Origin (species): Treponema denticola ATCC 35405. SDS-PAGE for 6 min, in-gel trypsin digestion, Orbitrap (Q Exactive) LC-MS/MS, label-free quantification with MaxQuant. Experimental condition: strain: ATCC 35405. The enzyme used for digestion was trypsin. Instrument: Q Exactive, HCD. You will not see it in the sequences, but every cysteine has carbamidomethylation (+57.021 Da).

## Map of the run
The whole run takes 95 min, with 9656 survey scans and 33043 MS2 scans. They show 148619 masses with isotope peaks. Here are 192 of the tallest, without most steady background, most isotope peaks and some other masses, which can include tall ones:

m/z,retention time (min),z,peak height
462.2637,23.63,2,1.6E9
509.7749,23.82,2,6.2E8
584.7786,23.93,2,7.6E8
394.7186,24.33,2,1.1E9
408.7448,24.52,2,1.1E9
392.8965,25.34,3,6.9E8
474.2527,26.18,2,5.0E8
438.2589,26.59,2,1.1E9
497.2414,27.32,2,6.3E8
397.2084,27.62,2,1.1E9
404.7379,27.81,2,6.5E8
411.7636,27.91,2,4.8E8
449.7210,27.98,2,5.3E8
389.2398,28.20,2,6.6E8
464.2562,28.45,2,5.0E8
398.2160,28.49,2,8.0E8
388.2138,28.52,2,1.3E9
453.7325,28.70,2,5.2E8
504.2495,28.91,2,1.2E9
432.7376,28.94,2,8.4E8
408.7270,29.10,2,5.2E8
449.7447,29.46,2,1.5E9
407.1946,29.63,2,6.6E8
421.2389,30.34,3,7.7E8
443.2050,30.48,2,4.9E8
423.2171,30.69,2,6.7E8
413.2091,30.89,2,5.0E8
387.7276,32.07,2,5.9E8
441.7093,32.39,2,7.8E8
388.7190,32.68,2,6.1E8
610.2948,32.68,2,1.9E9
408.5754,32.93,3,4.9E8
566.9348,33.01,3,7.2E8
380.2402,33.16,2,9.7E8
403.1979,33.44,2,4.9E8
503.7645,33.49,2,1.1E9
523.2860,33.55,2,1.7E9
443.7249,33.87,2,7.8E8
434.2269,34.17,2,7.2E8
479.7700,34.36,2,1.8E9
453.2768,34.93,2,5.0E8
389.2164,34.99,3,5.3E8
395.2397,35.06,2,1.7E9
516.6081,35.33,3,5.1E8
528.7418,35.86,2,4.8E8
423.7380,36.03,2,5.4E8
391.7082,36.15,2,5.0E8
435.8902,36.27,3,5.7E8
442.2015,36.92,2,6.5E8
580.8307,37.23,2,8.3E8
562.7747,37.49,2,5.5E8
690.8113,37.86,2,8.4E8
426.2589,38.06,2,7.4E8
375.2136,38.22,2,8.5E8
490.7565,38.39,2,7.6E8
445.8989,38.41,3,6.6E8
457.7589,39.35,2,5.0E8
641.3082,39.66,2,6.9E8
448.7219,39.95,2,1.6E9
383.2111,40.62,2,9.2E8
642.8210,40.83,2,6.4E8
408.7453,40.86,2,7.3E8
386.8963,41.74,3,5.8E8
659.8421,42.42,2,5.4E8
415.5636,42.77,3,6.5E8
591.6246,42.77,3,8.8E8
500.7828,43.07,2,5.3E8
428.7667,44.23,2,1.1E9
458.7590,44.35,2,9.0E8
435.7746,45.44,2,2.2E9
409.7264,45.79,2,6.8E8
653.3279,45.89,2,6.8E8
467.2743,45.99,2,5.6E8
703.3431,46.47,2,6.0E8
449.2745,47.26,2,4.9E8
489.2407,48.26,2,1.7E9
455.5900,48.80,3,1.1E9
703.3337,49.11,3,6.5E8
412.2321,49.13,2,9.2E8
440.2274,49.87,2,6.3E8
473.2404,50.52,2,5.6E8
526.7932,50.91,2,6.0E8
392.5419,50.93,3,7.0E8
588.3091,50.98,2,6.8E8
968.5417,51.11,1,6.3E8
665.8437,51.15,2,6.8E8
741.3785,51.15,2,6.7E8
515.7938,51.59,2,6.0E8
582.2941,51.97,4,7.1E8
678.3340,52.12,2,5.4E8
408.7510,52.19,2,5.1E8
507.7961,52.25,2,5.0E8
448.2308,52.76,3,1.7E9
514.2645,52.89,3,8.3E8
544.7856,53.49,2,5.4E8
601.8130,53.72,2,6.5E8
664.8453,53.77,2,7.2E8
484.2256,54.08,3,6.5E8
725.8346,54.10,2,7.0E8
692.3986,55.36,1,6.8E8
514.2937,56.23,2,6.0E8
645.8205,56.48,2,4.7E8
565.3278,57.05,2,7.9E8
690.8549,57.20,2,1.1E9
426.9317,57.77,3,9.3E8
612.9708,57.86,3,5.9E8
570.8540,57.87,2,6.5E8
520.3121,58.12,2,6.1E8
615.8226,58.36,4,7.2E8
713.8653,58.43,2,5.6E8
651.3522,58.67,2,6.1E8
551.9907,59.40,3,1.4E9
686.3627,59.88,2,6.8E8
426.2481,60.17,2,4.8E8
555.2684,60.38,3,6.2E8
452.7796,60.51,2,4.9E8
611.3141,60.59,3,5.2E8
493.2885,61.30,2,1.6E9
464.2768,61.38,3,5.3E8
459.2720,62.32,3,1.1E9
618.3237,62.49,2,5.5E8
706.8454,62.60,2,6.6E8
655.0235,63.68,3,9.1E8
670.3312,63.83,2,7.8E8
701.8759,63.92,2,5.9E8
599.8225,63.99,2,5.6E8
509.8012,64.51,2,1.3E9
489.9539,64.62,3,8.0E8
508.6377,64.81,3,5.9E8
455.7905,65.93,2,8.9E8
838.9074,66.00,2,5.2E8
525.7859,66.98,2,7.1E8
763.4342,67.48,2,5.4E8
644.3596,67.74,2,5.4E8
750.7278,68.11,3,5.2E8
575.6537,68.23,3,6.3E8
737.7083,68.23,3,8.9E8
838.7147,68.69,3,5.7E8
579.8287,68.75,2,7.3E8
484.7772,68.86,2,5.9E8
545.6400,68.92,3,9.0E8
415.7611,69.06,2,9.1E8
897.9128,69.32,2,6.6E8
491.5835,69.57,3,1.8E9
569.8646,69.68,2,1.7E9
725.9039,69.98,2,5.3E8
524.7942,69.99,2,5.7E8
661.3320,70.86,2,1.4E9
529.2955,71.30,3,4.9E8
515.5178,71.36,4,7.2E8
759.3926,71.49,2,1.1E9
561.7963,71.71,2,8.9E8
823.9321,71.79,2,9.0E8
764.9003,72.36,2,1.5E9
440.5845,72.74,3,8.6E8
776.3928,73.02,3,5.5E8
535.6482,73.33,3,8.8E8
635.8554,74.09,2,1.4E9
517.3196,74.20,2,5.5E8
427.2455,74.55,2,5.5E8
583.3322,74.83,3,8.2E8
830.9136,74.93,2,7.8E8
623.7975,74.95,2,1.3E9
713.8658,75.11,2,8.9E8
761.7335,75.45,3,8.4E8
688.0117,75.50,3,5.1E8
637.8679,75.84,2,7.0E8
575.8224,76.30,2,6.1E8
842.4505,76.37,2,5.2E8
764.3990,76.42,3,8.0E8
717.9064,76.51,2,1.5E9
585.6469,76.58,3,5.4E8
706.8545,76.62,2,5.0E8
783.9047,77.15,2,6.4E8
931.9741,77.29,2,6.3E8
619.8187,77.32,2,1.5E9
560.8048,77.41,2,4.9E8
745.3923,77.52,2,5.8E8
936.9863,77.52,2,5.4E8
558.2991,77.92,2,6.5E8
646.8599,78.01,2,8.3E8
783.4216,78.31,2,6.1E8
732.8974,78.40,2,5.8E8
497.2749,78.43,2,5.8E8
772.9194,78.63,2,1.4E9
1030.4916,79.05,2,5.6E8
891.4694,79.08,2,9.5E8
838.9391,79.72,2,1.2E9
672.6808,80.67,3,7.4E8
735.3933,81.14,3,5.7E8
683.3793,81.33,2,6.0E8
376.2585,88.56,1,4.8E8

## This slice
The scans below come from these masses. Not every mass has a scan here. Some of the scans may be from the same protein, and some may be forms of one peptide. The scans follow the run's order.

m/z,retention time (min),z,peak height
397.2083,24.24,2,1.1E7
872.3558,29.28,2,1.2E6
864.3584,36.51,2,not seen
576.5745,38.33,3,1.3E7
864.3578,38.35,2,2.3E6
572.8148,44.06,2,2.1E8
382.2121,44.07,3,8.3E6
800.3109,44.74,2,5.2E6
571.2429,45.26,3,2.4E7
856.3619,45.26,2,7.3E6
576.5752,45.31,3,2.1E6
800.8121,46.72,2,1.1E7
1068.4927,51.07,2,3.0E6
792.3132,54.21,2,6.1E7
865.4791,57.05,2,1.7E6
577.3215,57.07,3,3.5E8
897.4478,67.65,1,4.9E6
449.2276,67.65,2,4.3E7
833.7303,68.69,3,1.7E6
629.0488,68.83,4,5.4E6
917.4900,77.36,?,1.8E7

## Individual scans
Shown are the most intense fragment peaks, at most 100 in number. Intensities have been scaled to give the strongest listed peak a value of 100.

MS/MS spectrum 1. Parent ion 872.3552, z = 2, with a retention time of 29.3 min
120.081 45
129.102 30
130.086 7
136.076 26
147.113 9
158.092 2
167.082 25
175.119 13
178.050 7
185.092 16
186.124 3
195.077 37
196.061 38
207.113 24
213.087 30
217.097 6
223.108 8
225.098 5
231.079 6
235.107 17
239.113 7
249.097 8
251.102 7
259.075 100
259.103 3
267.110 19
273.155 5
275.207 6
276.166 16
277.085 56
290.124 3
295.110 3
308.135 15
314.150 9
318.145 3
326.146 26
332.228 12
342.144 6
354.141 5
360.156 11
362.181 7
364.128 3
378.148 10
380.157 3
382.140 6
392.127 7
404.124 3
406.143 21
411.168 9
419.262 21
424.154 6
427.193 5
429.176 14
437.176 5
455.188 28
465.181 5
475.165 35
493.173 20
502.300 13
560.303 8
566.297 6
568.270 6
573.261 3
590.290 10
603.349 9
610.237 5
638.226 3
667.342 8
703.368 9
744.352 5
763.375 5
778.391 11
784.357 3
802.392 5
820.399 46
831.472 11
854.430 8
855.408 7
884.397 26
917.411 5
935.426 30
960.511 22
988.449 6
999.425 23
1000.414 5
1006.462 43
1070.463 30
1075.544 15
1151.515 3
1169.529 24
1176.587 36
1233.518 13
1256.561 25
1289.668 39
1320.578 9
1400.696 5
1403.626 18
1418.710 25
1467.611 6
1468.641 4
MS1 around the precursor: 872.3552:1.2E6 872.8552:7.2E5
Fragment ions: [(147.113, "y1 +K"), (275.207, "y2 +K"), (332.228, "y3 +G"), (419.262, "y4 +S"), (566.297, "y5 +M(+15.99)"), (667.342, "y6 +T"), (884.397, "y8 +GC"), (999.425, "y9 +D"), (1070.463, "y10 +A"), (1233.518, "y11 +Y"), (1467.611, "y13 +FS"), (277.085, "b2 +EM(+15.99)"), (424.154, "b3 +F"), (129.102, "y1-18"), (130.086, "y1-17"), (502.300, "y5-64"), (603.349, "y6-64"), (763.375, "y7-64"), (820.399, "y8-64"), (935.426, "y9-64"), (1006.462, "y10-64"), (1169.529, "y11-64"), (1256.561, "y12-64"), (1403.626, "y13-64"), (213.087, "b2-64"), (259.075, "b2-18"), (360.156, "b3-64"), (406.143, "b3-18"), (493.173, "b4-18"), (273.155, "int SGK"), (404.124, "int ADGC"), (120.081, "immonium F"), (136.076, "immonium Y")]
Best match: EM(+15.99)FSYADGCTM(+15.99)SGKK
Chance of being right: 99%
Next best: none
Source protein: Tyrosine phenol-lyase (tpl, Q73NN4)

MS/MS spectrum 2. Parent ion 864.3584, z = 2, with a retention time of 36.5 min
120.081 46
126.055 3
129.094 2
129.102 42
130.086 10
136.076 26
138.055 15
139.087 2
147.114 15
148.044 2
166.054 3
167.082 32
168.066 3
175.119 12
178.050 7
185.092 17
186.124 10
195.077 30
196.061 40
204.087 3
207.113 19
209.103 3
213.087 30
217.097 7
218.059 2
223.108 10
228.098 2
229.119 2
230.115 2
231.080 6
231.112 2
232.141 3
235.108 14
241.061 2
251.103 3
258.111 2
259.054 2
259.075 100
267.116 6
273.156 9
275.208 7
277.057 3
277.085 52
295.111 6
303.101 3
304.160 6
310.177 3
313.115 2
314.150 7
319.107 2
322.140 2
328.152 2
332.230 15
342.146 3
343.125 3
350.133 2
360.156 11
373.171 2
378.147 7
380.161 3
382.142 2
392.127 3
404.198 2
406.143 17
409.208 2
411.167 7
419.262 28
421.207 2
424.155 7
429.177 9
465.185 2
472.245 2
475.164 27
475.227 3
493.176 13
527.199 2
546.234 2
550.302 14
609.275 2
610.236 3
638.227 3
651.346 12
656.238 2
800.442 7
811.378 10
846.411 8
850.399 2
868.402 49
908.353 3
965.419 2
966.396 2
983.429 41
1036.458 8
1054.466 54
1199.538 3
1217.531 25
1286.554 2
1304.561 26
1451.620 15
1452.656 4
Relative to scan 1, the neutral mass is about 15.99 Da lighter. Recurring here: scan 1's b2, b3, y1, y2, y3 and y4. Moved by the same mass: that scan's y5 to 550.302, y6 to 651.346, y8 to 868.402, y9 to 983.429, y10 to 1054.466.
Fragment ions: [(147.114, "y1 +K"), (275.208, "y2 +K"), (332.230, "y3 +G"), (419.262, "y4 +S"), (550.302, "y5 +M"), (651.346, "y6 +T"), (811.378, "y7 +C"), (868.402, "y8 +G"), (983.429, "y9 +D"), (1054.466, "y10 +A"), (1217.531, "y11 +Y"), (609.275, "y11^2"), (1304.561, "y12 +S"), (1451.620, "y13 +F"), (277.085, "b2 +EM(+15.99)"), (424.155, "b3 +F"), (129.102, "y1-18"), (130.086, "y1-17"), (850.399, "y8-18"), (965.419, "y9-18"), (966.396, "y9-17"), (1036.458, "y10-18"), (1286.554, "y12-18"), (213.087, "b2-64"), (259.075, "b2-18"), (360.156, "b3-64"), (406.143, "b3-18"), (493.176, "b4-18"), (656.238, "b5-18"), (186.124, "int GK"), (207.113, "int FS-28"), (217.097, "int FS-18"), (218.059, "int GC"), (223.108, "int SY-28"), (235.108, "int FS"), (251.103, "int SY"), (267.116, "int M(+15.99)F-28"), (273.156, "int SGK"), (295.111, "int M(+15.99)F"), (319.107, "int GCT"), (322.140, "int SYA"), (350.133, "int YAD"), (382.142, "int M(+15.99)FS"), (404.198, "int MSGK"), (120.081, "immonium F"), (136.076, "immonium Y")]
Best match: EM(+15.99)FSYADGCTMSGKK
Chance of being right: 99%
Next best: none
Source protein: Tyrosine phenol-lyase (tpl, Q73NN4)

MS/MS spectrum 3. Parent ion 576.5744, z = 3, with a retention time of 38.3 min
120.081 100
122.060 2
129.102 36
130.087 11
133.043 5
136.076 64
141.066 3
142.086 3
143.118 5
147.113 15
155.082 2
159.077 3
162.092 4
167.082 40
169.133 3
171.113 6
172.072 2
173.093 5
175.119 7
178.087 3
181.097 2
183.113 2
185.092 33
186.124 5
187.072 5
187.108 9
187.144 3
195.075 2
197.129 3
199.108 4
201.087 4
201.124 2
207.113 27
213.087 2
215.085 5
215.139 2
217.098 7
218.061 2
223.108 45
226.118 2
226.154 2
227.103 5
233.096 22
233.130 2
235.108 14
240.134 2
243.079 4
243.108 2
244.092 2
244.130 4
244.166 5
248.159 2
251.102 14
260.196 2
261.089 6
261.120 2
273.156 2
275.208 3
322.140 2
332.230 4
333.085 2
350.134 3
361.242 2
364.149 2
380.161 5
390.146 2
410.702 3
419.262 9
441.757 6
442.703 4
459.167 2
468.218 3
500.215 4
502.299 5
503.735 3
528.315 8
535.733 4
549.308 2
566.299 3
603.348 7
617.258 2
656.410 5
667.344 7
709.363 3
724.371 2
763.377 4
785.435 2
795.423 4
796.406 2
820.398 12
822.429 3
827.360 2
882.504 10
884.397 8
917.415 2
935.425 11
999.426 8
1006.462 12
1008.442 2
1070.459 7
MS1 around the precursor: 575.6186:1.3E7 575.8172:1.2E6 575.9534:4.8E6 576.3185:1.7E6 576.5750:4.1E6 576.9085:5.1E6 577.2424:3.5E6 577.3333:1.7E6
The same neutral mass as scan 2, at another charge, but 2 min later. A modification may sit on another residue here, which would move the fragments between the two sites. Recurring here: that scan's y1, y2, y3 and y4.
Fragment ions: [(147.113, "y1 +K"), (275.208, "y2 +K"), (332.230, "y3 +G"), (419.262, "y4 +S"), (566.299, "y5 +M(+15.99)"), (667.344, "y6 +T"), (884.397, "y8 +GC"), (442.703, "y8^2"), (999.426, "y9 +D"), (500.215, "y9^2"), (1070.459, "y10 +A"), (535.733, "y10^2"), (261.089, "b2 +EM"), (129.102, "y1-18"), (130.087, "y1-17"), (502.299, "y5-64"), (603.348, "y6-64"), (763.377, "y7-64"), (820.398, "y8-64"), (410.702, "y8-64^2"), (935.425, "y9-64"), (468.218, "y9-64^2"), (1006.462, "y10-64"), (503.735, "y10-64^2"), (243.079, "b2-18"), (390.146, "b3-18"), (233.096, "a2"), (380.161, "a3"), (244.092, "int ADG"), (273.156, "int SGK"), (322.140, "int SYA"), (333.085, "int DGC"), (350.134, "int YAD"), (120.081, "immonium F"), (133.043, "immonium C(cam)"), (136.076, "immonium Y")]
Best match: EMFSYADGCTM(+15.99)SGKK
Chance of being right: 99%
Next best: none
Source protein: Tyrosine phenol-lyase (tpl, Q73NN4)

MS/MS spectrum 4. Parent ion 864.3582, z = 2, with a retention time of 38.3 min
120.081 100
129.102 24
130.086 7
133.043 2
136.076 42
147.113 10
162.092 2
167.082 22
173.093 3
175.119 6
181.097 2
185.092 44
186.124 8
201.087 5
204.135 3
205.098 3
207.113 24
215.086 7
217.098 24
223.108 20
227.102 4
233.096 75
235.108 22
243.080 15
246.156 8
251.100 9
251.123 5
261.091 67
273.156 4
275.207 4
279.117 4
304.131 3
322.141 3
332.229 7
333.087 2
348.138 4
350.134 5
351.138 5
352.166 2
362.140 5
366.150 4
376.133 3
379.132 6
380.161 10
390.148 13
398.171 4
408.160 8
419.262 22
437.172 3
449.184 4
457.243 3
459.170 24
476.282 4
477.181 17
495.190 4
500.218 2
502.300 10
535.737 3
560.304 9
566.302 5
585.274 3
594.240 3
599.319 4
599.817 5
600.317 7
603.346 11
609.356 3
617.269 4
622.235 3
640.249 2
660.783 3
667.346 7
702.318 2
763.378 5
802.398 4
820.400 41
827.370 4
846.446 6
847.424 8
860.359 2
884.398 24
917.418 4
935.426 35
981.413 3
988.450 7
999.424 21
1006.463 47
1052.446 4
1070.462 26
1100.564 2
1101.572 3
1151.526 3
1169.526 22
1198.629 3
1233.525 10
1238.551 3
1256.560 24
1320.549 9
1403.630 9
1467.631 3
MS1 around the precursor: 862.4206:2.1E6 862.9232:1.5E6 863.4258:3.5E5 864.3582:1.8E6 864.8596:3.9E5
The same precursor as scan 2, but 2 min later. A modification may sit on another residue here, which would move the fragments between the two sites. The peaks in common include that scan's y1, y2, y3 and y4.
Fragment ions: [(147.113, "y1 +K"), (275.207, "y2 +K"), (332.229, "y3 +G"), (419.262, "y4 +S"), (566.302, "y5 +M(+15.99)"), (667.346, "y6 +T"), (827.370, "y7 +C"), (884.398, "y8 +G"), (999.424, "y9 +D"), (500.218, "y9^2"), (1070.462, "y10 +A"), (535.737, "y10^2"), (1233.525, "y11 +Y"), (617.269, "y11^2"), (1320.549, "y12 +S"), (660.783, "y12^2"), (1467.631, "y13 +F"), (261.091, "b2 +EM"), (408.160, "b3 +F"), (495.190, "b4 +S"), (129.102, "y1-18"), (130.086, "y1-17"), (502.300, "y5-64"), (603.346, "y6-64"), (763.378, "y7-64"), (820.400, "y8-64"), (935.426, "y9-64"), (981.413, "y9-18"), (1006.463, "y10-64"), (1052.446, "y10-18"), (1169.526, "y11-64"), (1256.560, "y12-64"), (1403.630, "y13-64"), (243.080, "b2-18"), (390.148, "b3-18"), (477.181, "b4-18"), (640.249, "b5-18"), (233.096, "a2"), (380.161, "a3"), (186.124, "int GK"), (207.113, "int FS-28"), (217.098, "int FS-18"), (235.108, "int FS"), (251.123, "int MF-28"), (273.156, "int SGK"), (279.117, "int MF"), (304.131, "int SYA-18"), (322.141, "int SYA"), (333.087, "int DGC"), (348.138, "int MFS-18"), (350.134, "int YAD"), (366.150, "int MFS"), (398.171, "int FSY"), (120.081, "immonium F"), (133.043, "immonium C(cam)"), (136.076, "immonium Y")]
Best match: EMFSYADGCTM(+15.99)SGKK
Chance of being right: 99%
Next best: none
Source protein: Tyrosine phenol-lyase (tpl, Q73NN4)

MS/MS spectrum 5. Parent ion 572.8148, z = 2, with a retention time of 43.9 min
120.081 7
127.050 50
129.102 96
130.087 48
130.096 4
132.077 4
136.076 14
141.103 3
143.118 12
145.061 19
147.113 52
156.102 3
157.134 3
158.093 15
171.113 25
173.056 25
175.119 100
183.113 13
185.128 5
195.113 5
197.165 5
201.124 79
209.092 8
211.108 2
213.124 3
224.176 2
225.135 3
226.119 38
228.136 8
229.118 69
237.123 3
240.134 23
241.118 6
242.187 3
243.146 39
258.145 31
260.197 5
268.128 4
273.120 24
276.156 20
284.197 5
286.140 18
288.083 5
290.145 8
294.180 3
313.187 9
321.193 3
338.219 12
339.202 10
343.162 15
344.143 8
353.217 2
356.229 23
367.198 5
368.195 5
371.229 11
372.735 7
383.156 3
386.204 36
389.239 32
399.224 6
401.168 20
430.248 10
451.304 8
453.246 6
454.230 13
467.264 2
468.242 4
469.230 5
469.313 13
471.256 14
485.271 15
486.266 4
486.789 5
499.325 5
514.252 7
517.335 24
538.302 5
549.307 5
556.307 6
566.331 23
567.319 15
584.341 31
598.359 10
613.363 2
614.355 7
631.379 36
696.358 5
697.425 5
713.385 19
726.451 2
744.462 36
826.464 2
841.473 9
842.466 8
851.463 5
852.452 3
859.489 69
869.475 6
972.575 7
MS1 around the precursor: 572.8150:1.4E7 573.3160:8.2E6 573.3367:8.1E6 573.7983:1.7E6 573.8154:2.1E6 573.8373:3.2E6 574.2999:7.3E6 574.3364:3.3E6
Fragment ions: [(147.113, "y1 +K"), (276.156, "y2 +E"), (389.239, "y3 +L"), (517.335, "y4 +K"), (631.379, "y5 +N"), (744.462, "y6 +L"), (372.735, "y6^2"), (859.489, "y7 +D"), (430.248, "y7^2"), (972.575, "y8 +I"), (486.789, "y8^2"), (173.056, "b2 +GD"), (286.140, "b3 +I"), (401.168, "b4 +D"), (514.252, "b5 +L"), (869.475, "b8 +NKL"), (129.102, "y1-18"), (130.087, "y1-17"), (371.229, "y3-18"), (499.325, "y4-18"), (613.363, "y5-18"), (614.355, "y5-17"), (726.451, "y6-18"), (841.473, "y7-18"), (842.466, "y7-17"), (268.128, "b3-18"), (383.156, "b4-18"), (851.463, "b8-18"), (852.452, "b8-17"), (145.061, "a2"), (258.145, "a3"), (343.162, "int DLN"), (356.229, "int LNK"), (469.313, "int LNKL"), (471.256, "int DLNK"), (485.271, "int NKLE")]
Best match: GDIDLNKLEK
Chance of being right: 99%
Next best: none
Source protein: Tyrosine phenol-lyase (tpl, Q73NN4)

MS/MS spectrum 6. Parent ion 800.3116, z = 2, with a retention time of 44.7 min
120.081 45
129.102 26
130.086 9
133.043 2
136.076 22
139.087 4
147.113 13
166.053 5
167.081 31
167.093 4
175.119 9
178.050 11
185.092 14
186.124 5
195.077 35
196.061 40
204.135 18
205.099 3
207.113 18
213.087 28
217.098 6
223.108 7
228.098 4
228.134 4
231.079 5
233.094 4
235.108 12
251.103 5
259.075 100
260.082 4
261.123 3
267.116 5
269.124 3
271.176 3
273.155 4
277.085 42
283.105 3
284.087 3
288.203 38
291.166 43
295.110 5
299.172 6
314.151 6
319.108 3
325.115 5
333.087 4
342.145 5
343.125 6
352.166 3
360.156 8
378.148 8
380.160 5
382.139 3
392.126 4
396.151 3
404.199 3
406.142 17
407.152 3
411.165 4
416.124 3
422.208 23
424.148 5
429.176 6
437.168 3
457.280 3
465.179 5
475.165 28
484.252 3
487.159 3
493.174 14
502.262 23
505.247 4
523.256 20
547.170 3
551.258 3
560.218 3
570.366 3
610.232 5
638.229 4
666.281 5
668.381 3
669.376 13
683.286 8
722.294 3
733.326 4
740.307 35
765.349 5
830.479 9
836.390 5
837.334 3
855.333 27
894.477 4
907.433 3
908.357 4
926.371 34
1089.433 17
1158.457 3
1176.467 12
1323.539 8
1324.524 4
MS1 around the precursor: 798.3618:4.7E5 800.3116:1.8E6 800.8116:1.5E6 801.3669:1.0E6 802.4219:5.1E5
Relative to scan 3, the neutral mass is about 128.09 Da lighter. Recurring here: that scan's y1. Moved by the same mass: that scan's y3 to 204.135 (y2 here), y4 to 291.166 (y3 here).
Fragment ions: [(147.113, "y1 +K"), (204.135, "y2 +G"), (291.166, "y3 +S"), (422.208, "y4 +M"), (523.256, "y5 +T"), (683.286, "y6 +C"), (740.307, "y7 +G"), (855.333, "y8 +D"), (926.371, "y9 +A"), (1089.433, "y10 +Y"), (1176.467, "y11 +S"), (1323.539, "y12 +F"), (277.085, "b2 +EM(+15.99)"), (129.102, "y1-18"), (130.086, "y1-17"), (186.124, "y2-18"), (273.155, "y3-18"), (404.199, "y4-18"), (505.247, "y5-18"), (722.294, "y7-18"), (908.357, "y9-18"), (1158.457, "y11-18"), (213.087, "b2-64"), (259.075, "b2-18"), (360.156, "b3-64"), (406.142, "b3-18"), (493.174, "b4-18"), (205.099, "int TM-28"), (207.113, "int FS-28"), (217.098, "int FS-18"), (223.108, "int SY-28"), (233.094, "int TM"), (235.108, "int FS"), (251.103, "int SY"), (267.116, "int M(+15.99)F-28"), (295.110, "int M(+15.99)F"), (319.108, "int GCT"), (333.087, "int DGC"), (437.168, "int SYAD"), (120.081, "immonium F"), (133.043, "immonium C(cam)"), (136.076, "immonium Y")]
Best match: EM(+15.99)FSYADGCTMSGK
Chance of being right: 99%
Next best: none
Source protein: Tyrosine phenol-lyase (tpl, Q73NN4)

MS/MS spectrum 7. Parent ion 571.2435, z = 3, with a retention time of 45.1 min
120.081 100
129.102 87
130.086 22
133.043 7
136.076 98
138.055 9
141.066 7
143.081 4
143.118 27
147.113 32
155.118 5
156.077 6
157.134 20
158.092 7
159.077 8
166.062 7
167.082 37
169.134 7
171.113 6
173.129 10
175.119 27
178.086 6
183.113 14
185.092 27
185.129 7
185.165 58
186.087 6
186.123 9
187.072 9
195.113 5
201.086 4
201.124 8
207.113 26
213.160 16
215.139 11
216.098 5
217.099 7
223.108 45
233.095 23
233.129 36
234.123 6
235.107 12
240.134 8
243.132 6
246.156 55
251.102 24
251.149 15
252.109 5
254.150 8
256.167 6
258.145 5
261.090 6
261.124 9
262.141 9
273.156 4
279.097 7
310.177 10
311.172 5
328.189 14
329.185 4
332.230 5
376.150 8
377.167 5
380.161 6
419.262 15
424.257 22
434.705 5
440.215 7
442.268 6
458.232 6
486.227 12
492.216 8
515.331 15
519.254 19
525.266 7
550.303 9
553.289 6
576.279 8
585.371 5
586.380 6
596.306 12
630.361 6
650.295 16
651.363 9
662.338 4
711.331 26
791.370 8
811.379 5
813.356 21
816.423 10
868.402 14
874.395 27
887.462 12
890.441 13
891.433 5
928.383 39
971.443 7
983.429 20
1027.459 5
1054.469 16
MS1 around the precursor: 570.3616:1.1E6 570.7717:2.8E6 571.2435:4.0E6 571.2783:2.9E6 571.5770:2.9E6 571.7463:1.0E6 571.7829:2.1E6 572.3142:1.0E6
Relative to scan 3, this peptide measures about 15.99 Da lighter. Recurring here: that scan's b2, y1, y3 and y4. Moved by the same mass, divided by the ion's charge: that scan's y5 to 550.303, y8 to 868.402, y8^2 to 434.705, y9 to 983.429, y9^2 to 492.216.
Fragment ions: [(147.113, "y1 +K"), (332.230, "y3 +GK"), (419.262, "y4 +S"), (550.303, "y5 +M"), (811.379, "y7 +CT"), (868.402, "y8 +G"), (434.705, "y8^2"), (983.429, "y9 +D"), (492.216, "y9^2"), (1054.469, "y10 +A"), (261.090, "b2 +EM"), (129.102, "y1-18"), (130.086, "y1-17"), (233.095, "a2"), (380.161, "a3"), (273.156, "int SGK"), (120.081, "immonium F"), (133.043, "immonium C(cam)"), (136.076, "immonium Y")]
Best match: EMFSYADGCTMSGKK
Chance of being right: 99%
Next best: none
Source protein: Tyrosine phenol-lyase (tpl, Q73NN4)
Apparently also in the isolation window: LVDYMGTDAR/2 at m/z 570.77, with y1 175.119, b2 213.160, y2 246.156, b3 328.189, y5 519.254, y6 650.295, y7 813.356, y8 928.383, y9 1027.459

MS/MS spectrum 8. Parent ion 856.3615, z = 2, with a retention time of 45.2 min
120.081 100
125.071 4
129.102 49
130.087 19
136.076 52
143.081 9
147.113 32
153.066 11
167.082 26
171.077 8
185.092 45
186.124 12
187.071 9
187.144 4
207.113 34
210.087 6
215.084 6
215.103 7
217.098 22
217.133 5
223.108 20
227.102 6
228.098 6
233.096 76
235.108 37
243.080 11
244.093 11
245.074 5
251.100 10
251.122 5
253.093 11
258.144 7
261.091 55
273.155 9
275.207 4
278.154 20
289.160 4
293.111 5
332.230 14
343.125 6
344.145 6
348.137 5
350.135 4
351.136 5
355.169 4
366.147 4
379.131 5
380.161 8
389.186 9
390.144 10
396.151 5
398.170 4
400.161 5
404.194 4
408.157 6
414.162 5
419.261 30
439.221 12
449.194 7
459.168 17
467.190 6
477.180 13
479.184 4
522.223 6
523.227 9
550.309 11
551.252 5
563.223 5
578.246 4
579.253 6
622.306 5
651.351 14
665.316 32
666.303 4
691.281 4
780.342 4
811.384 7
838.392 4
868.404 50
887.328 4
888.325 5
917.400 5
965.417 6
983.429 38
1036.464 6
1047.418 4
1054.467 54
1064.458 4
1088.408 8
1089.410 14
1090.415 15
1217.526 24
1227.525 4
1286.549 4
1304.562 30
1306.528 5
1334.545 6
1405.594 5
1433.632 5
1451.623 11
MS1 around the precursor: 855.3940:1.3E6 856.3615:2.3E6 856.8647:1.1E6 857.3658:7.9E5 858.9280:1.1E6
Same neutral mass as scan 7, at another charge and at about the same time. Recurring here: that scan's b2, y1, y3, y4, y7, y8, y9 and y10.
Fragment ions: [(147.113, "y1 +K"), (275.207, "y2 +K"), (332.230, "y3 +G"), (419.261, "y4 +S"), (651.351, "y6 +TM"), (811.384, "y7 +C"), (868.404, "y8 +G"), (983.429, "y9 +D"), (1054.467, "y10 +A"), (1217.526, "y11 +Y"), (1304.562, "y12 +S"), (1451.623, "y13 +F"), (261.091, "b2 +EM"), (408.157, "b3 +F"), (129.102, "y1-18"), (130.087, "y1-17"), (965.417, "y9-18"), (1036.464, "y10-18"), (1286.549, "y12-18"), (1433.632, "y13-18"), (243.080, "b2-18"), (390.144, "b3-18"), (477.180, "b4-18"), (233.096, "a2"), (380.161, "a3"), (186.124, "int GK"), (187.071, "int AD"), (207.113, "int FS-28"), (217.098, "int FS-18"), (223.108, "int SY-28"), (235.108, "int FS"), (244.093, "int ADG"), (251.100, "int SY"), (273.155, "int SGK"), (348.137, "int MFS-18"), (350.135, "int YAD"), (366.147, "int MFS"), (398.170, "int FSY"), (404.194, "int MSGK"), (120.081, "immonium F"), (136.076, "immonium Y")]
Best match: EMFSYADGCTMSGKK
Chance of being right: 99%
Next best: none
Source protein: Tyrosine phenol-lyase (tpl, Q73NN4)

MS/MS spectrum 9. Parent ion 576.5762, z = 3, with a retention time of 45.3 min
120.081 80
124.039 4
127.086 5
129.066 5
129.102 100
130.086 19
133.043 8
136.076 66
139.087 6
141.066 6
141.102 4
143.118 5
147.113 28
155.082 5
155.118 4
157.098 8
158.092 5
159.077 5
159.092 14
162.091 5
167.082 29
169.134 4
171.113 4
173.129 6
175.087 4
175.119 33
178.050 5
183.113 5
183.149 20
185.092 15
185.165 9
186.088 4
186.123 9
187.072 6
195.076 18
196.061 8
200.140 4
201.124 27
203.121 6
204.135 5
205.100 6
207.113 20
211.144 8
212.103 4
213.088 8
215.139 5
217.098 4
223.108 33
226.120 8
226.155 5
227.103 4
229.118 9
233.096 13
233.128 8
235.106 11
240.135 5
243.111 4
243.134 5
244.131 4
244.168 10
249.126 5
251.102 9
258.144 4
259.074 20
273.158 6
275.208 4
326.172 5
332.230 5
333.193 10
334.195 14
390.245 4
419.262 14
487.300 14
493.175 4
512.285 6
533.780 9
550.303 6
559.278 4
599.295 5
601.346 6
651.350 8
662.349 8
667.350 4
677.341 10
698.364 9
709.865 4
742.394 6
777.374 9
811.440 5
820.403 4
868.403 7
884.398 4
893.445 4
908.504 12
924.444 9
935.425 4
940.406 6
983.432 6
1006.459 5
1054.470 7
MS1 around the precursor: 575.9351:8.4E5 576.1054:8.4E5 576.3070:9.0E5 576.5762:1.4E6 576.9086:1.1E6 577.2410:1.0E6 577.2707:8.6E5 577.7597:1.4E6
The same neutral mass as scan 2, in a different charge state, but 9 min later. The peaks in common include scan 2's y2, y3, y4, y5, y6, y8, y9 and y10.
Fragment ions: [(147.113, "y1 +K"), (275.208, "y2 +K"), (332.230, "y3 +G"), (419.262, "y4 +S"), (550.303, "y5 +M"), (651.350, "y6 +T"), (868.403, "y8 +GC"), (983.432, "y9 +D"), (1054.470, "y10 +A"), (129.102, "y1-18"), (130.086, "y1-17"), (213.088, "b2-64"), (259.074, "b2-18"), (493.175, "b4-18"), (273.158, "int SGK"), (120.081, "immonium F"), (133.043, "immonium C(cam)"), (136.076, "immonium Y")]
Best match: EM(+15.99)FSYADGCTMSGKK
Chance of being right: 99%
Next best: none
Source protein: Tyrosine phenol-lyase (tpl, Q73NN4)

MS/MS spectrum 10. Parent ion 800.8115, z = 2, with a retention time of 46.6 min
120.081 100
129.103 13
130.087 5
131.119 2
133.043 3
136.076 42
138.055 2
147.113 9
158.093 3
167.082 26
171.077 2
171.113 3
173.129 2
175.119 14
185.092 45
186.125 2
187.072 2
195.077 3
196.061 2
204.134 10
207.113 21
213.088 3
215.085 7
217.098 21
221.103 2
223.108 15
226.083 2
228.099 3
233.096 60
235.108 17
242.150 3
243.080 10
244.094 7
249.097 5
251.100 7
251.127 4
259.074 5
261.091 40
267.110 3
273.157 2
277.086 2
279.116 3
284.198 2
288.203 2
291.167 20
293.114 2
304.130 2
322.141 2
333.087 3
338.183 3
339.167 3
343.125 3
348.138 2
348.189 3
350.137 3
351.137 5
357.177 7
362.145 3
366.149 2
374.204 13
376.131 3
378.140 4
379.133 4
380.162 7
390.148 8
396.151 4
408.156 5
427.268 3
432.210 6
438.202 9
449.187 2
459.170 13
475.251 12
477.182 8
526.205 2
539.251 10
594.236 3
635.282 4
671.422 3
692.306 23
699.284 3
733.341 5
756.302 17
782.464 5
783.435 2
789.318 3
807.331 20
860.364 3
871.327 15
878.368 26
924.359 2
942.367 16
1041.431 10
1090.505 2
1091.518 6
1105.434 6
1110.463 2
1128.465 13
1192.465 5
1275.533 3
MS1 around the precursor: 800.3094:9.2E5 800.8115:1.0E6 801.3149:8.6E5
Fragment ions: [(147.113, "y1 +K"), (204.134, "y2 +G"), (291.167, "y3 +S"), (438.202, "y4 +M(+15.99)"), (539.251, "y5 +T"), (699.284, "y6 +C"), (756.302, "y7 +G"), (871.327, "y8 +D"), (942.367, "y9 +A"), (1105.434, "y10 +Y"), (1192.465, "y11 +S"), (261.091, "b2 +EM"), (408.156, "b3 +F"), (129.103, "y1-18"), (130.087, "y1-17"), (186.125, "y2-18"), (273.157, "y3-18"), (374.204, "y4-64"), (475.251, "y5-64"), (635.282, "y6-64"), (692.306, "y7-64"), (807.331, "y8-64"), (878.368, "y9-64"), (924.359, "y9-18"), (1041.431, "y10-64"), (1128.465, "y11-64"), (1275.533, "y12-64"), (243.080, "b2-18"), (390.148, "b3-18"), (477.182, "b4-18"), (233.096, "a2"), (380.162, "a3"), (187.072, "int AD"), (207.113, "int FS-28"), (217.098, "int FS-18"), (235.108, "int FS"), (244.094, "int ADG"), (279.116, "int MF"), (304.130, "int SYA-18"), (322.141, "int SYA"), (333.087, "int DGC"), (348.138, "int MFS-18"), (350.137, "int YAD"), (366.149, "int MFS"), (120.081, "immonium F"), (133.043, "immonium C(cam)"), (136.076, "immonium Y")]
Best match: EMFSYADGCTM(+15.99)SGK selected as M+1
Chance of being right: 99%
Next best: none
Source protein: Tyrosine phenol-lyase (tpl, Q73NN4)

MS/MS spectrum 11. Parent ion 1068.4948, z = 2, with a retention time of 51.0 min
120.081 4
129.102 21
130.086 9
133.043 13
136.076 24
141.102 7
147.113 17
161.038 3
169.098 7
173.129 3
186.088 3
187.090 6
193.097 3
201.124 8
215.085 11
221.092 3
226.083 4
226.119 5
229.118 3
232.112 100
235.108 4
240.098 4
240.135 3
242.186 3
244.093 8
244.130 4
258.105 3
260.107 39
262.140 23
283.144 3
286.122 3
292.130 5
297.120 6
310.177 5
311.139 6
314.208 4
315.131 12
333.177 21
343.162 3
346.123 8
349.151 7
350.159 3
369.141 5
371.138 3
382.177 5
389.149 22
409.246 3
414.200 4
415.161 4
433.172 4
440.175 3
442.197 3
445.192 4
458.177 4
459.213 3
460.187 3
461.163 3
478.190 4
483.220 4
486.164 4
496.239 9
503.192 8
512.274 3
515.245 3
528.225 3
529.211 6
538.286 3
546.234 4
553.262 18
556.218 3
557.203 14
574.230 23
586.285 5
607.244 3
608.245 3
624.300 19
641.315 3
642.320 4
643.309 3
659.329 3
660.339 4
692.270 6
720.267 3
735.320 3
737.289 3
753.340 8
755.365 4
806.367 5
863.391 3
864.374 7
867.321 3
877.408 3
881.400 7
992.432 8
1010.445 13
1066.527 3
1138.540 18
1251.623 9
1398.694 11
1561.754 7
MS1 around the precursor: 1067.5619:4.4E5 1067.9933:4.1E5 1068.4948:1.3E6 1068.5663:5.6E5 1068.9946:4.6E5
Fragment ions: [(147.113, "y1 +K"), (262.140, "y2 +D"), (333.177, "y3 +A"), (496.239, "y4 +Y"), (553.262, "y5 +G"), (624.300, "y6 +A"), (753.340, "y7 +E"), (881.400, "y8 +Q"), (1010.445, "y9 +E"), (1138.540, "y10 +K"), (1251.623, "y11 +I"), (1398.694, "y12 +F"), (1561.754, "y13 +Y"), (260.107, "b2 +CV"), (389.149, "b3 +E"), (503.192, "b4 +N"), (574.230, "b5 +A"), (737.289, "b6 +Y"), (129.102, "y1-18"), (130.086, "y1-17"), (244.130, "y2-18"), (863.391, "y8-18"), (864.374, "y8-17"), (992.432, "y9-18"), (371.138, "b3-18"), (486.164, "b4-17"), (556.218, "b5-18"), (557.203, "b5-17"), (720.267, "b6-17"), (133.043, "a1"), (232.112, "a2"), (546.234, "a5"), (186.088, "int NA"), (193.097, "int GY-28"), (201.124, "int VE-28"), (221.092, "int GY"), (226.083, "int EN-18"), (229.118, "int VE"), (235.108, "int AY"), (242.186, "int IK"), (244.093, "int EN"), (283.144, "int YF-28"), (292.130, "int AGY"), (297.120, "int ENA-18"), (311.139, "int YF"), (315.131, "int ENA"), (343.162, "int VEN"), (349.151, "int NAY"), (382.177, "int AYF"), (414.200, "int VENA"), (478.190, "int ENAY"), (515.245, "int KEQE"), (120.081, "immonium F"), (136.076, "immonium Y")]
Best match: CVENAYFIKEQEAGYADK selected as M+1
Chance of being right: 99%
Next best: none
Source protein: Tyrosine phenol-lyase (tpl, Q73NN4)

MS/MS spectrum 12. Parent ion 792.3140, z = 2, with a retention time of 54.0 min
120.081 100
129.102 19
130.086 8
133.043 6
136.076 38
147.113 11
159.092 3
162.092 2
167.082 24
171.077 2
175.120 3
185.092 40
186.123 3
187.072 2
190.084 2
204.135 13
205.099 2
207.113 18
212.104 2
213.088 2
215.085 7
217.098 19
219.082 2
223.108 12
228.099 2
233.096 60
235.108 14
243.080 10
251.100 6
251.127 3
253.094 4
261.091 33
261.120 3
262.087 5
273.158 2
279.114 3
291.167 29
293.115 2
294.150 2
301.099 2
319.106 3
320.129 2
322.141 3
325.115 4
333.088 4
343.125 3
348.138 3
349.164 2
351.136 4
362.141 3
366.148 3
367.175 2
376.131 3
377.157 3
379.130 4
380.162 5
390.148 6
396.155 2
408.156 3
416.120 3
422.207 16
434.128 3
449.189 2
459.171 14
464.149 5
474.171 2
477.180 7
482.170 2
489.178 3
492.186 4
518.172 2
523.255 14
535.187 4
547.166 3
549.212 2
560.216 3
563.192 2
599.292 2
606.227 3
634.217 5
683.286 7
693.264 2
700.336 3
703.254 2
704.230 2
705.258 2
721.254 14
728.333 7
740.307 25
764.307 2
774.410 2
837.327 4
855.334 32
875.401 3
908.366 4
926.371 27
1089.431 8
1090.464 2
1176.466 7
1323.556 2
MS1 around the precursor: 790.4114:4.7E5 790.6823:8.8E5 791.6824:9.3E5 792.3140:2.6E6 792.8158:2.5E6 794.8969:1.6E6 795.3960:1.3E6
Compared with scan 6, this peptide measures about 16.00 Da lighter. The peaks in common include scan 6's y4, y5, y6, y7, y8, y9, y10 and y11. Moved by the same mass: scan 6's b2 to 261.091.
Fragment ions: [(147.113, "y1 +K"), (204.135, "y2 +G"), (291.167, "y3 +S"), (422.207, "y4 +M"), (523.255, "y5 +T"), (683.286, "y6 +C"), (740.307, "y7 +G"), (855.334, "y8 +D"), (926.371, "y9 +A"), (1089.431, "y10 +Y"), (1176.466, "y11 +S"), (261.091, "b2 +EM"), (408.156, "b3 +F"), (129.102, "y1-18"), (130.086, "y1-17"), (186.123, "y2-18"), (273.158, "y3-18"), (362.141, "y7-17^2"), (837.327, "y8-18"), (908.366, "y9-18"), (243.080, "b2-18"), (390.148, "b3-18"), (477.180, "b4-18"), (233.096, "a2"), (380.162, "a3"), (187.072, "int AD"), (207.113, "int FS-28"), (217.098, "int FS-18"), (219.082, "int MS"), (235.108, "int FS"), (262.087, "int CT"), (279.114, "int MF"), (301.099, "int GCT-18"), (319.106, "int GCT"), (320.129, "int TMS"), (322.141, "int SYA"), (333.088, "int DGC"), (348.138, "int MFS-18"), (366.148, "int MFS"), (120.081, "immonium F"), (133.043, "immonium C(cam)"), (136.076, "immonium Y")]
Best match: EMFSYADGCTMSGK
Chance of being right: 99%
Next best: none
Source protein: Tyrosine phenol-lyase (tpl, Q73NN4)

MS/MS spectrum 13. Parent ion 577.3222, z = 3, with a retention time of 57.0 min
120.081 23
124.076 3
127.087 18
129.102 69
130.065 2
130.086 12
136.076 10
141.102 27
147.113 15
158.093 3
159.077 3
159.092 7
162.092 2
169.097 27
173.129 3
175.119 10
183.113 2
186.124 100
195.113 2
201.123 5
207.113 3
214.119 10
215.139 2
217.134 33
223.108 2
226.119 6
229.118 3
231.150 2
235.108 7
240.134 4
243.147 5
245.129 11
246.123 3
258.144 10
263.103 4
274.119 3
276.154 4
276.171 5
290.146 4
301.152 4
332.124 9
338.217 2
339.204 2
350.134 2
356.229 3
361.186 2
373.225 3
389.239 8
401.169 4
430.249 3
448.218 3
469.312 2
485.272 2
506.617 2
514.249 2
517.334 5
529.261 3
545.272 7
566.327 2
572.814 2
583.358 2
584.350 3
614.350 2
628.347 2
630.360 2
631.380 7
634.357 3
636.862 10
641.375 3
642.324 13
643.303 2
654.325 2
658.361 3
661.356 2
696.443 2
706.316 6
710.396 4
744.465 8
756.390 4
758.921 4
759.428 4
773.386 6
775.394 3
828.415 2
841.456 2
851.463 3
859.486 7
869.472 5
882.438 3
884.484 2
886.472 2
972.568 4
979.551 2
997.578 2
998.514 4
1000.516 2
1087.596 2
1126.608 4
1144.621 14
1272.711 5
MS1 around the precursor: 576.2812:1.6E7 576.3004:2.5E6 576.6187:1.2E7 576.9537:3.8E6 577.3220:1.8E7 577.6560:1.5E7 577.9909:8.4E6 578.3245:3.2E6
Compared with scan 5, this peptide measures about 585.33 Da heavier. Recurring here: scan 5's y2, y3, y4, y5, y6, y7, y7^2 and y8.
Fragment ions: [(147.113, "y1 +K"), (276.154, "y2 +E"), (389.239, "y3 +L"), (517.334, "y4 +K"), (631.380, "y5 +N"), (744.465, "y6 +L"), (859.486, "y7 +D"), (430.249, "y7^2"), (972.568, "y8 +I"), (1087.596, "y9 +D"), (1144.621, "y10 +G"), (572.814, "y10^2"), (1272.711, "y11 +K"), (636.862, "y11^2"), (710.396, "y12^2 +F"), (758.921, "y13^2 +P"), (214.119, "b2 +NV"), (129.102, "y1-18"), (130.086, "y1-17"), (258.144, "y2-18"), (614.350, "y5-17"), (1126.608, "y10-18"), (628.347, "y11-17^2"), (186.124, "a2"), (301.152, "int KGD"), (356.229, "int LNK"), (373.225, "int PFK"), (401.169, "int GDID"), (448.218, "int FKGD"), (469.312, "int LNKL"), (485.272, "int NKLE"), (545.272, "int PFKGD"), (658.361, "int PFKGDI"), (120.081, "immonium F"), (759.428, "y13^2 13C")]
Best match: NVPFKGDIDLNKLEK
Chance of being right: 99%
Next best: none
Source protein: Tyrosine phenol-lyase (tpl, Q73NN4)

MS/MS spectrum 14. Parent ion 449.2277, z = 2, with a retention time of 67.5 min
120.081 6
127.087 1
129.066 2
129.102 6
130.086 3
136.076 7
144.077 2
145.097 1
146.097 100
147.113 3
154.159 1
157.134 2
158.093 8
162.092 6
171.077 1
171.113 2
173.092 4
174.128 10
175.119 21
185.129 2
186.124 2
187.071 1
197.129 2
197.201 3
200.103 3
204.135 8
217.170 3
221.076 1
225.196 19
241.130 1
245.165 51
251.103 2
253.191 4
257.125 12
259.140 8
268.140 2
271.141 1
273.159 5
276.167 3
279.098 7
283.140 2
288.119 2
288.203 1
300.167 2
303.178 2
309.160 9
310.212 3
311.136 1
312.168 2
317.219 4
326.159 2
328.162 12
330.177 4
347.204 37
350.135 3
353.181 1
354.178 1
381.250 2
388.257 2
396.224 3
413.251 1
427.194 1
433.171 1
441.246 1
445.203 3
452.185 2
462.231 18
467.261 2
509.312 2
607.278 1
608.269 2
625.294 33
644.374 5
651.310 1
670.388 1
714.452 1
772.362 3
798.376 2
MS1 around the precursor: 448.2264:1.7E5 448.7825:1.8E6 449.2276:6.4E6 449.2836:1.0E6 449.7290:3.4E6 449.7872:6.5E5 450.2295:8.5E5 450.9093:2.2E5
Fragment ions: [(175.119, "y1 +R"), (276.167, "y2 +T"), (347.204, "y3 +A"), (462.231, "y4 +D"), (625.294, "y5 +Y"), (772.362, "y6 +F"), (273.159, "b2 +(+26.02)-VF"), (158.093, "y1-17"), (259.140, "y2-17"), (330.177, "y3-17"), (445.203, "y4-17"), (607.278, "y5-18"), (608.269, "y5-17"), (245.165, "a2"), (145.097, "int AT-28"), (173.092, "int AT"), (187.071, "int DA"), (251.103, "int YD-28"), (279.098, "int YD"), (288.119, "int DAT"), (350.135, "int YDA"), (120.081, "immonium F"), (136.076, "immonium Y")]
Best match: (+26.02)-VFYDATR
Chance of being right: 90%
Next best: none
Source protein: Tyrosine phenol-lyase (tpl, Q73NN4)

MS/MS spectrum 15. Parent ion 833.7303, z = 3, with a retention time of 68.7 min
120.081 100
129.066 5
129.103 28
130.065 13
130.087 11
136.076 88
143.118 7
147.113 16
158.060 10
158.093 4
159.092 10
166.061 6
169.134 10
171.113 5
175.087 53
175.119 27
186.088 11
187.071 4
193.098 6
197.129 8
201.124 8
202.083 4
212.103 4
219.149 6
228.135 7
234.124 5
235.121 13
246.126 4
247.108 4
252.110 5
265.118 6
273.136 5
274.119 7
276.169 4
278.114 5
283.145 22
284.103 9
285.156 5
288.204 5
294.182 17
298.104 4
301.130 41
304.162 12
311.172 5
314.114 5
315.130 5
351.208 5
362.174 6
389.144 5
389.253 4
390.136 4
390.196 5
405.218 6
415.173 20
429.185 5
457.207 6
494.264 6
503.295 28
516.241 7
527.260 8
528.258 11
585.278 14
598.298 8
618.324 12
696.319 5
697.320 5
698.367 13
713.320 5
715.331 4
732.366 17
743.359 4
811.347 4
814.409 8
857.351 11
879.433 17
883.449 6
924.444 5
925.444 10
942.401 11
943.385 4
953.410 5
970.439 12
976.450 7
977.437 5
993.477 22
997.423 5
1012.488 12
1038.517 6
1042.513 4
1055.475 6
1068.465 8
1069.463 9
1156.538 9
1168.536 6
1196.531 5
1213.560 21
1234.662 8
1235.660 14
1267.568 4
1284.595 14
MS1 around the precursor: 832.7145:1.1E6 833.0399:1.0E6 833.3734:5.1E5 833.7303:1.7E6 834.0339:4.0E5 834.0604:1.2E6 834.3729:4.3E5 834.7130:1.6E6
Fragment ions: [(147.113, "y1 +K"), (390.196, "y4 +DAG"), (527.260, "y5 +H"), (598.298, "y6 +A"), (713.320, "y7 +D"), (942.401, "y9 +ND"), (1055.475, "y10 +I"), (1168.536, "y11 +I"), (301.130, "b2 +YH"), (429.185, "b3 +Q"), (857.351, "b8"), (970.439, "b9 +I"), (129.103, "y1-18"), (130.087, "y1-17"), (953.410, "b9-17"), (273.136, "a2"), (228.135, "int GGI"), (315.130, "int EAN"), (362.174, "int FVD"), (120.081, "immonium F"), (136.076, "immonium Y")]
Best match: YHQEANGGIFVDIINDDAHDAGK
Chance of being right: 90%
Next best: none
Source protein: Tyrosine phenol-lyase (tpl, Q73NN4)

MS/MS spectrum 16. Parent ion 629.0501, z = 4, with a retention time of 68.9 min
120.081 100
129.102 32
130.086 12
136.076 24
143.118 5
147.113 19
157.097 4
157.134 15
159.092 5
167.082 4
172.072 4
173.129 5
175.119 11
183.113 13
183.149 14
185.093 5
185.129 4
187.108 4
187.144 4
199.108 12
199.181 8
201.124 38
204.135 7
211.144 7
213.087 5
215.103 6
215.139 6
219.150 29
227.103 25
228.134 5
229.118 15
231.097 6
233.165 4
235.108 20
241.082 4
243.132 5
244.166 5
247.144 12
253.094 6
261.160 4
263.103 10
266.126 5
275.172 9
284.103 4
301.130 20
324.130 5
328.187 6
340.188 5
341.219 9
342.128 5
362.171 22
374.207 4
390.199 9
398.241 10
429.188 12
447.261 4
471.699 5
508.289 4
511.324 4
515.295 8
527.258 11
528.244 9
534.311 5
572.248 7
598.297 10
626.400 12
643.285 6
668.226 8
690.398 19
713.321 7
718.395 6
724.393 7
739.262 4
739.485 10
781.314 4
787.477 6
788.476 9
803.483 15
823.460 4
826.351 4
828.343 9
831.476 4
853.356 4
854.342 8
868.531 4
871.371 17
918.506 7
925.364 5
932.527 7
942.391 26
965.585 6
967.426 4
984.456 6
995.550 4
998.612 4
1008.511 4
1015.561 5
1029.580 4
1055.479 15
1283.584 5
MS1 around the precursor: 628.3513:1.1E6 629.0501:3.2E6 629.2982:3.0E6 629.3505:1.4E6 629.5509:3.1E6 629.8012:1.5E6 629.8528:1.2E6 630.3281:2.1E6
Relative to scan 15, this peptide measures about 14.00 Da heavier. Recurring here: that scan's b3, y1, y4, y5, y6, y7, y9 and y10. Moved by the same mass: that scan's b8 to 871.371, b9 to 984.456.
Fragment ions: [(147.113, "y1 +K"), (204.135, "y2 +G"), (275.172, "y3 +A"), (390.199, "y4 +D"), (527.258, "y5 +H"), (598.297, "y6 +A"), (713.321, "y7 +D"), (828.343, "y8 +D"), (942.391, "y9 +N"), (471.699, "y9^2"), (1055.479, "y10 +I"), (528.244, "y10^2"), (1283.584, "y12 +DI"), (301.130, "b2 +YH"), (429.188, "b3 +Q"), (572.248, "b4 +E(+14.02)"), (643.285, "b5 +A"), (871.371, "b8 +NGG"), (984.456, "b9 +I"), (129.102, "y1-18"), (130.086, "y1-17"), (187.108, "y2-17"), (925.364, "y9-17"), (853.356, "b8-18"), (854.342, "b8-17"), (967.426, "b9-17"), (228.134, "int GGI"), (324.130, "int DAH"), (328.187, "int VDI"), (341.219, "int IIN"), (362.171, "int FVD"), (120.081, "immonium F"), (136.076, "immonium Y")]
Best match: YHQE(+14.02)ANGGIFVDIINDDAHDAGK
Chance of being right: 90%
Next best: none
Source protein: Tyrosine phenol-lyase (tpl, Q73NN4)

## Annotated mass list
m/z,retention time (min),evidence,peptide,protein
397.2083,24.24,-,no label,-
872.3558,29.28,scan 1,EM(+15.99)FSYADGCTM(+15.99)SGKK,tpl
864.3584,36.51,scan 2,EM(+15.99)FSYADGCTMSGKK,tpl
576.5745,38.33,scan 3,EMFSYADGCTM(+15.99)SGKK,tpl
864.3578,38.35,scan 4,EMFSYADGCTM(+15.99)SGKK,tpl
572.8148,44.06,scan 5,GDIDLNKLEK,tpl
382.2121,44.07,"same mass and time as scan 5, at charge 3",GDIDLNKLEK,tpl
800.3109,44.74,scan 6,EM(+15.99)FSYADGCTMSGK,tpl
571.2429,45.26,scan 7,EMFSYADGCTMSGKK,tpl
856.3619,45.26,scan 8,EMFSYADGCTMSGKK,tpl
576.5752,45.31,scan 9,EM(+15.99)FSYADGCTMSGKK,tpl
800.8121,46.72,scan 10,EMFSYADGCTM(+15.99)SGK selected as M+1,tpl
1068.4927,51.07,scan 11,CVENAYFIKEQEAGYADK selected as M+1,tpl
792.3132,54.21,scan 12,EMFSYADGCTMSGK,tpl
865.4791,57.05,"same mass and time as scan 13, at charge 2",NVPFKGDIDLNKLEK,tpl
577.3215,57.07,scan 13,NVPFKGDIDLNKLEK,tpl
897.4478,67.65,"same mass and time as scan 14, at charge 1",(+26.02)-VFYDATR,tpl
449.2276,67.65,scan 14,(+26.02)-VFYDATR,tpl
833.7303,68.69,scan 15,YHQEANGGIFVDIINDDAHDAGK,tpl
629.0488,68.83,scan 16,YHQE(+14.02)ANGGIFVDIINDDAHDAGK,tpl
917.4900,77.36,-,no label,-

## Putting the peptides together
- Scans 1, 2, 3, 4, 5, 6, 7, 8, 9, 10, 11, 12, 13, 14, 15 and 16: 7 peptides of Tyrosine phenol-lyase (tpl, Q73NN4). These scans cover residues 131-168, 214-238 and 246-260 of its 459 residues.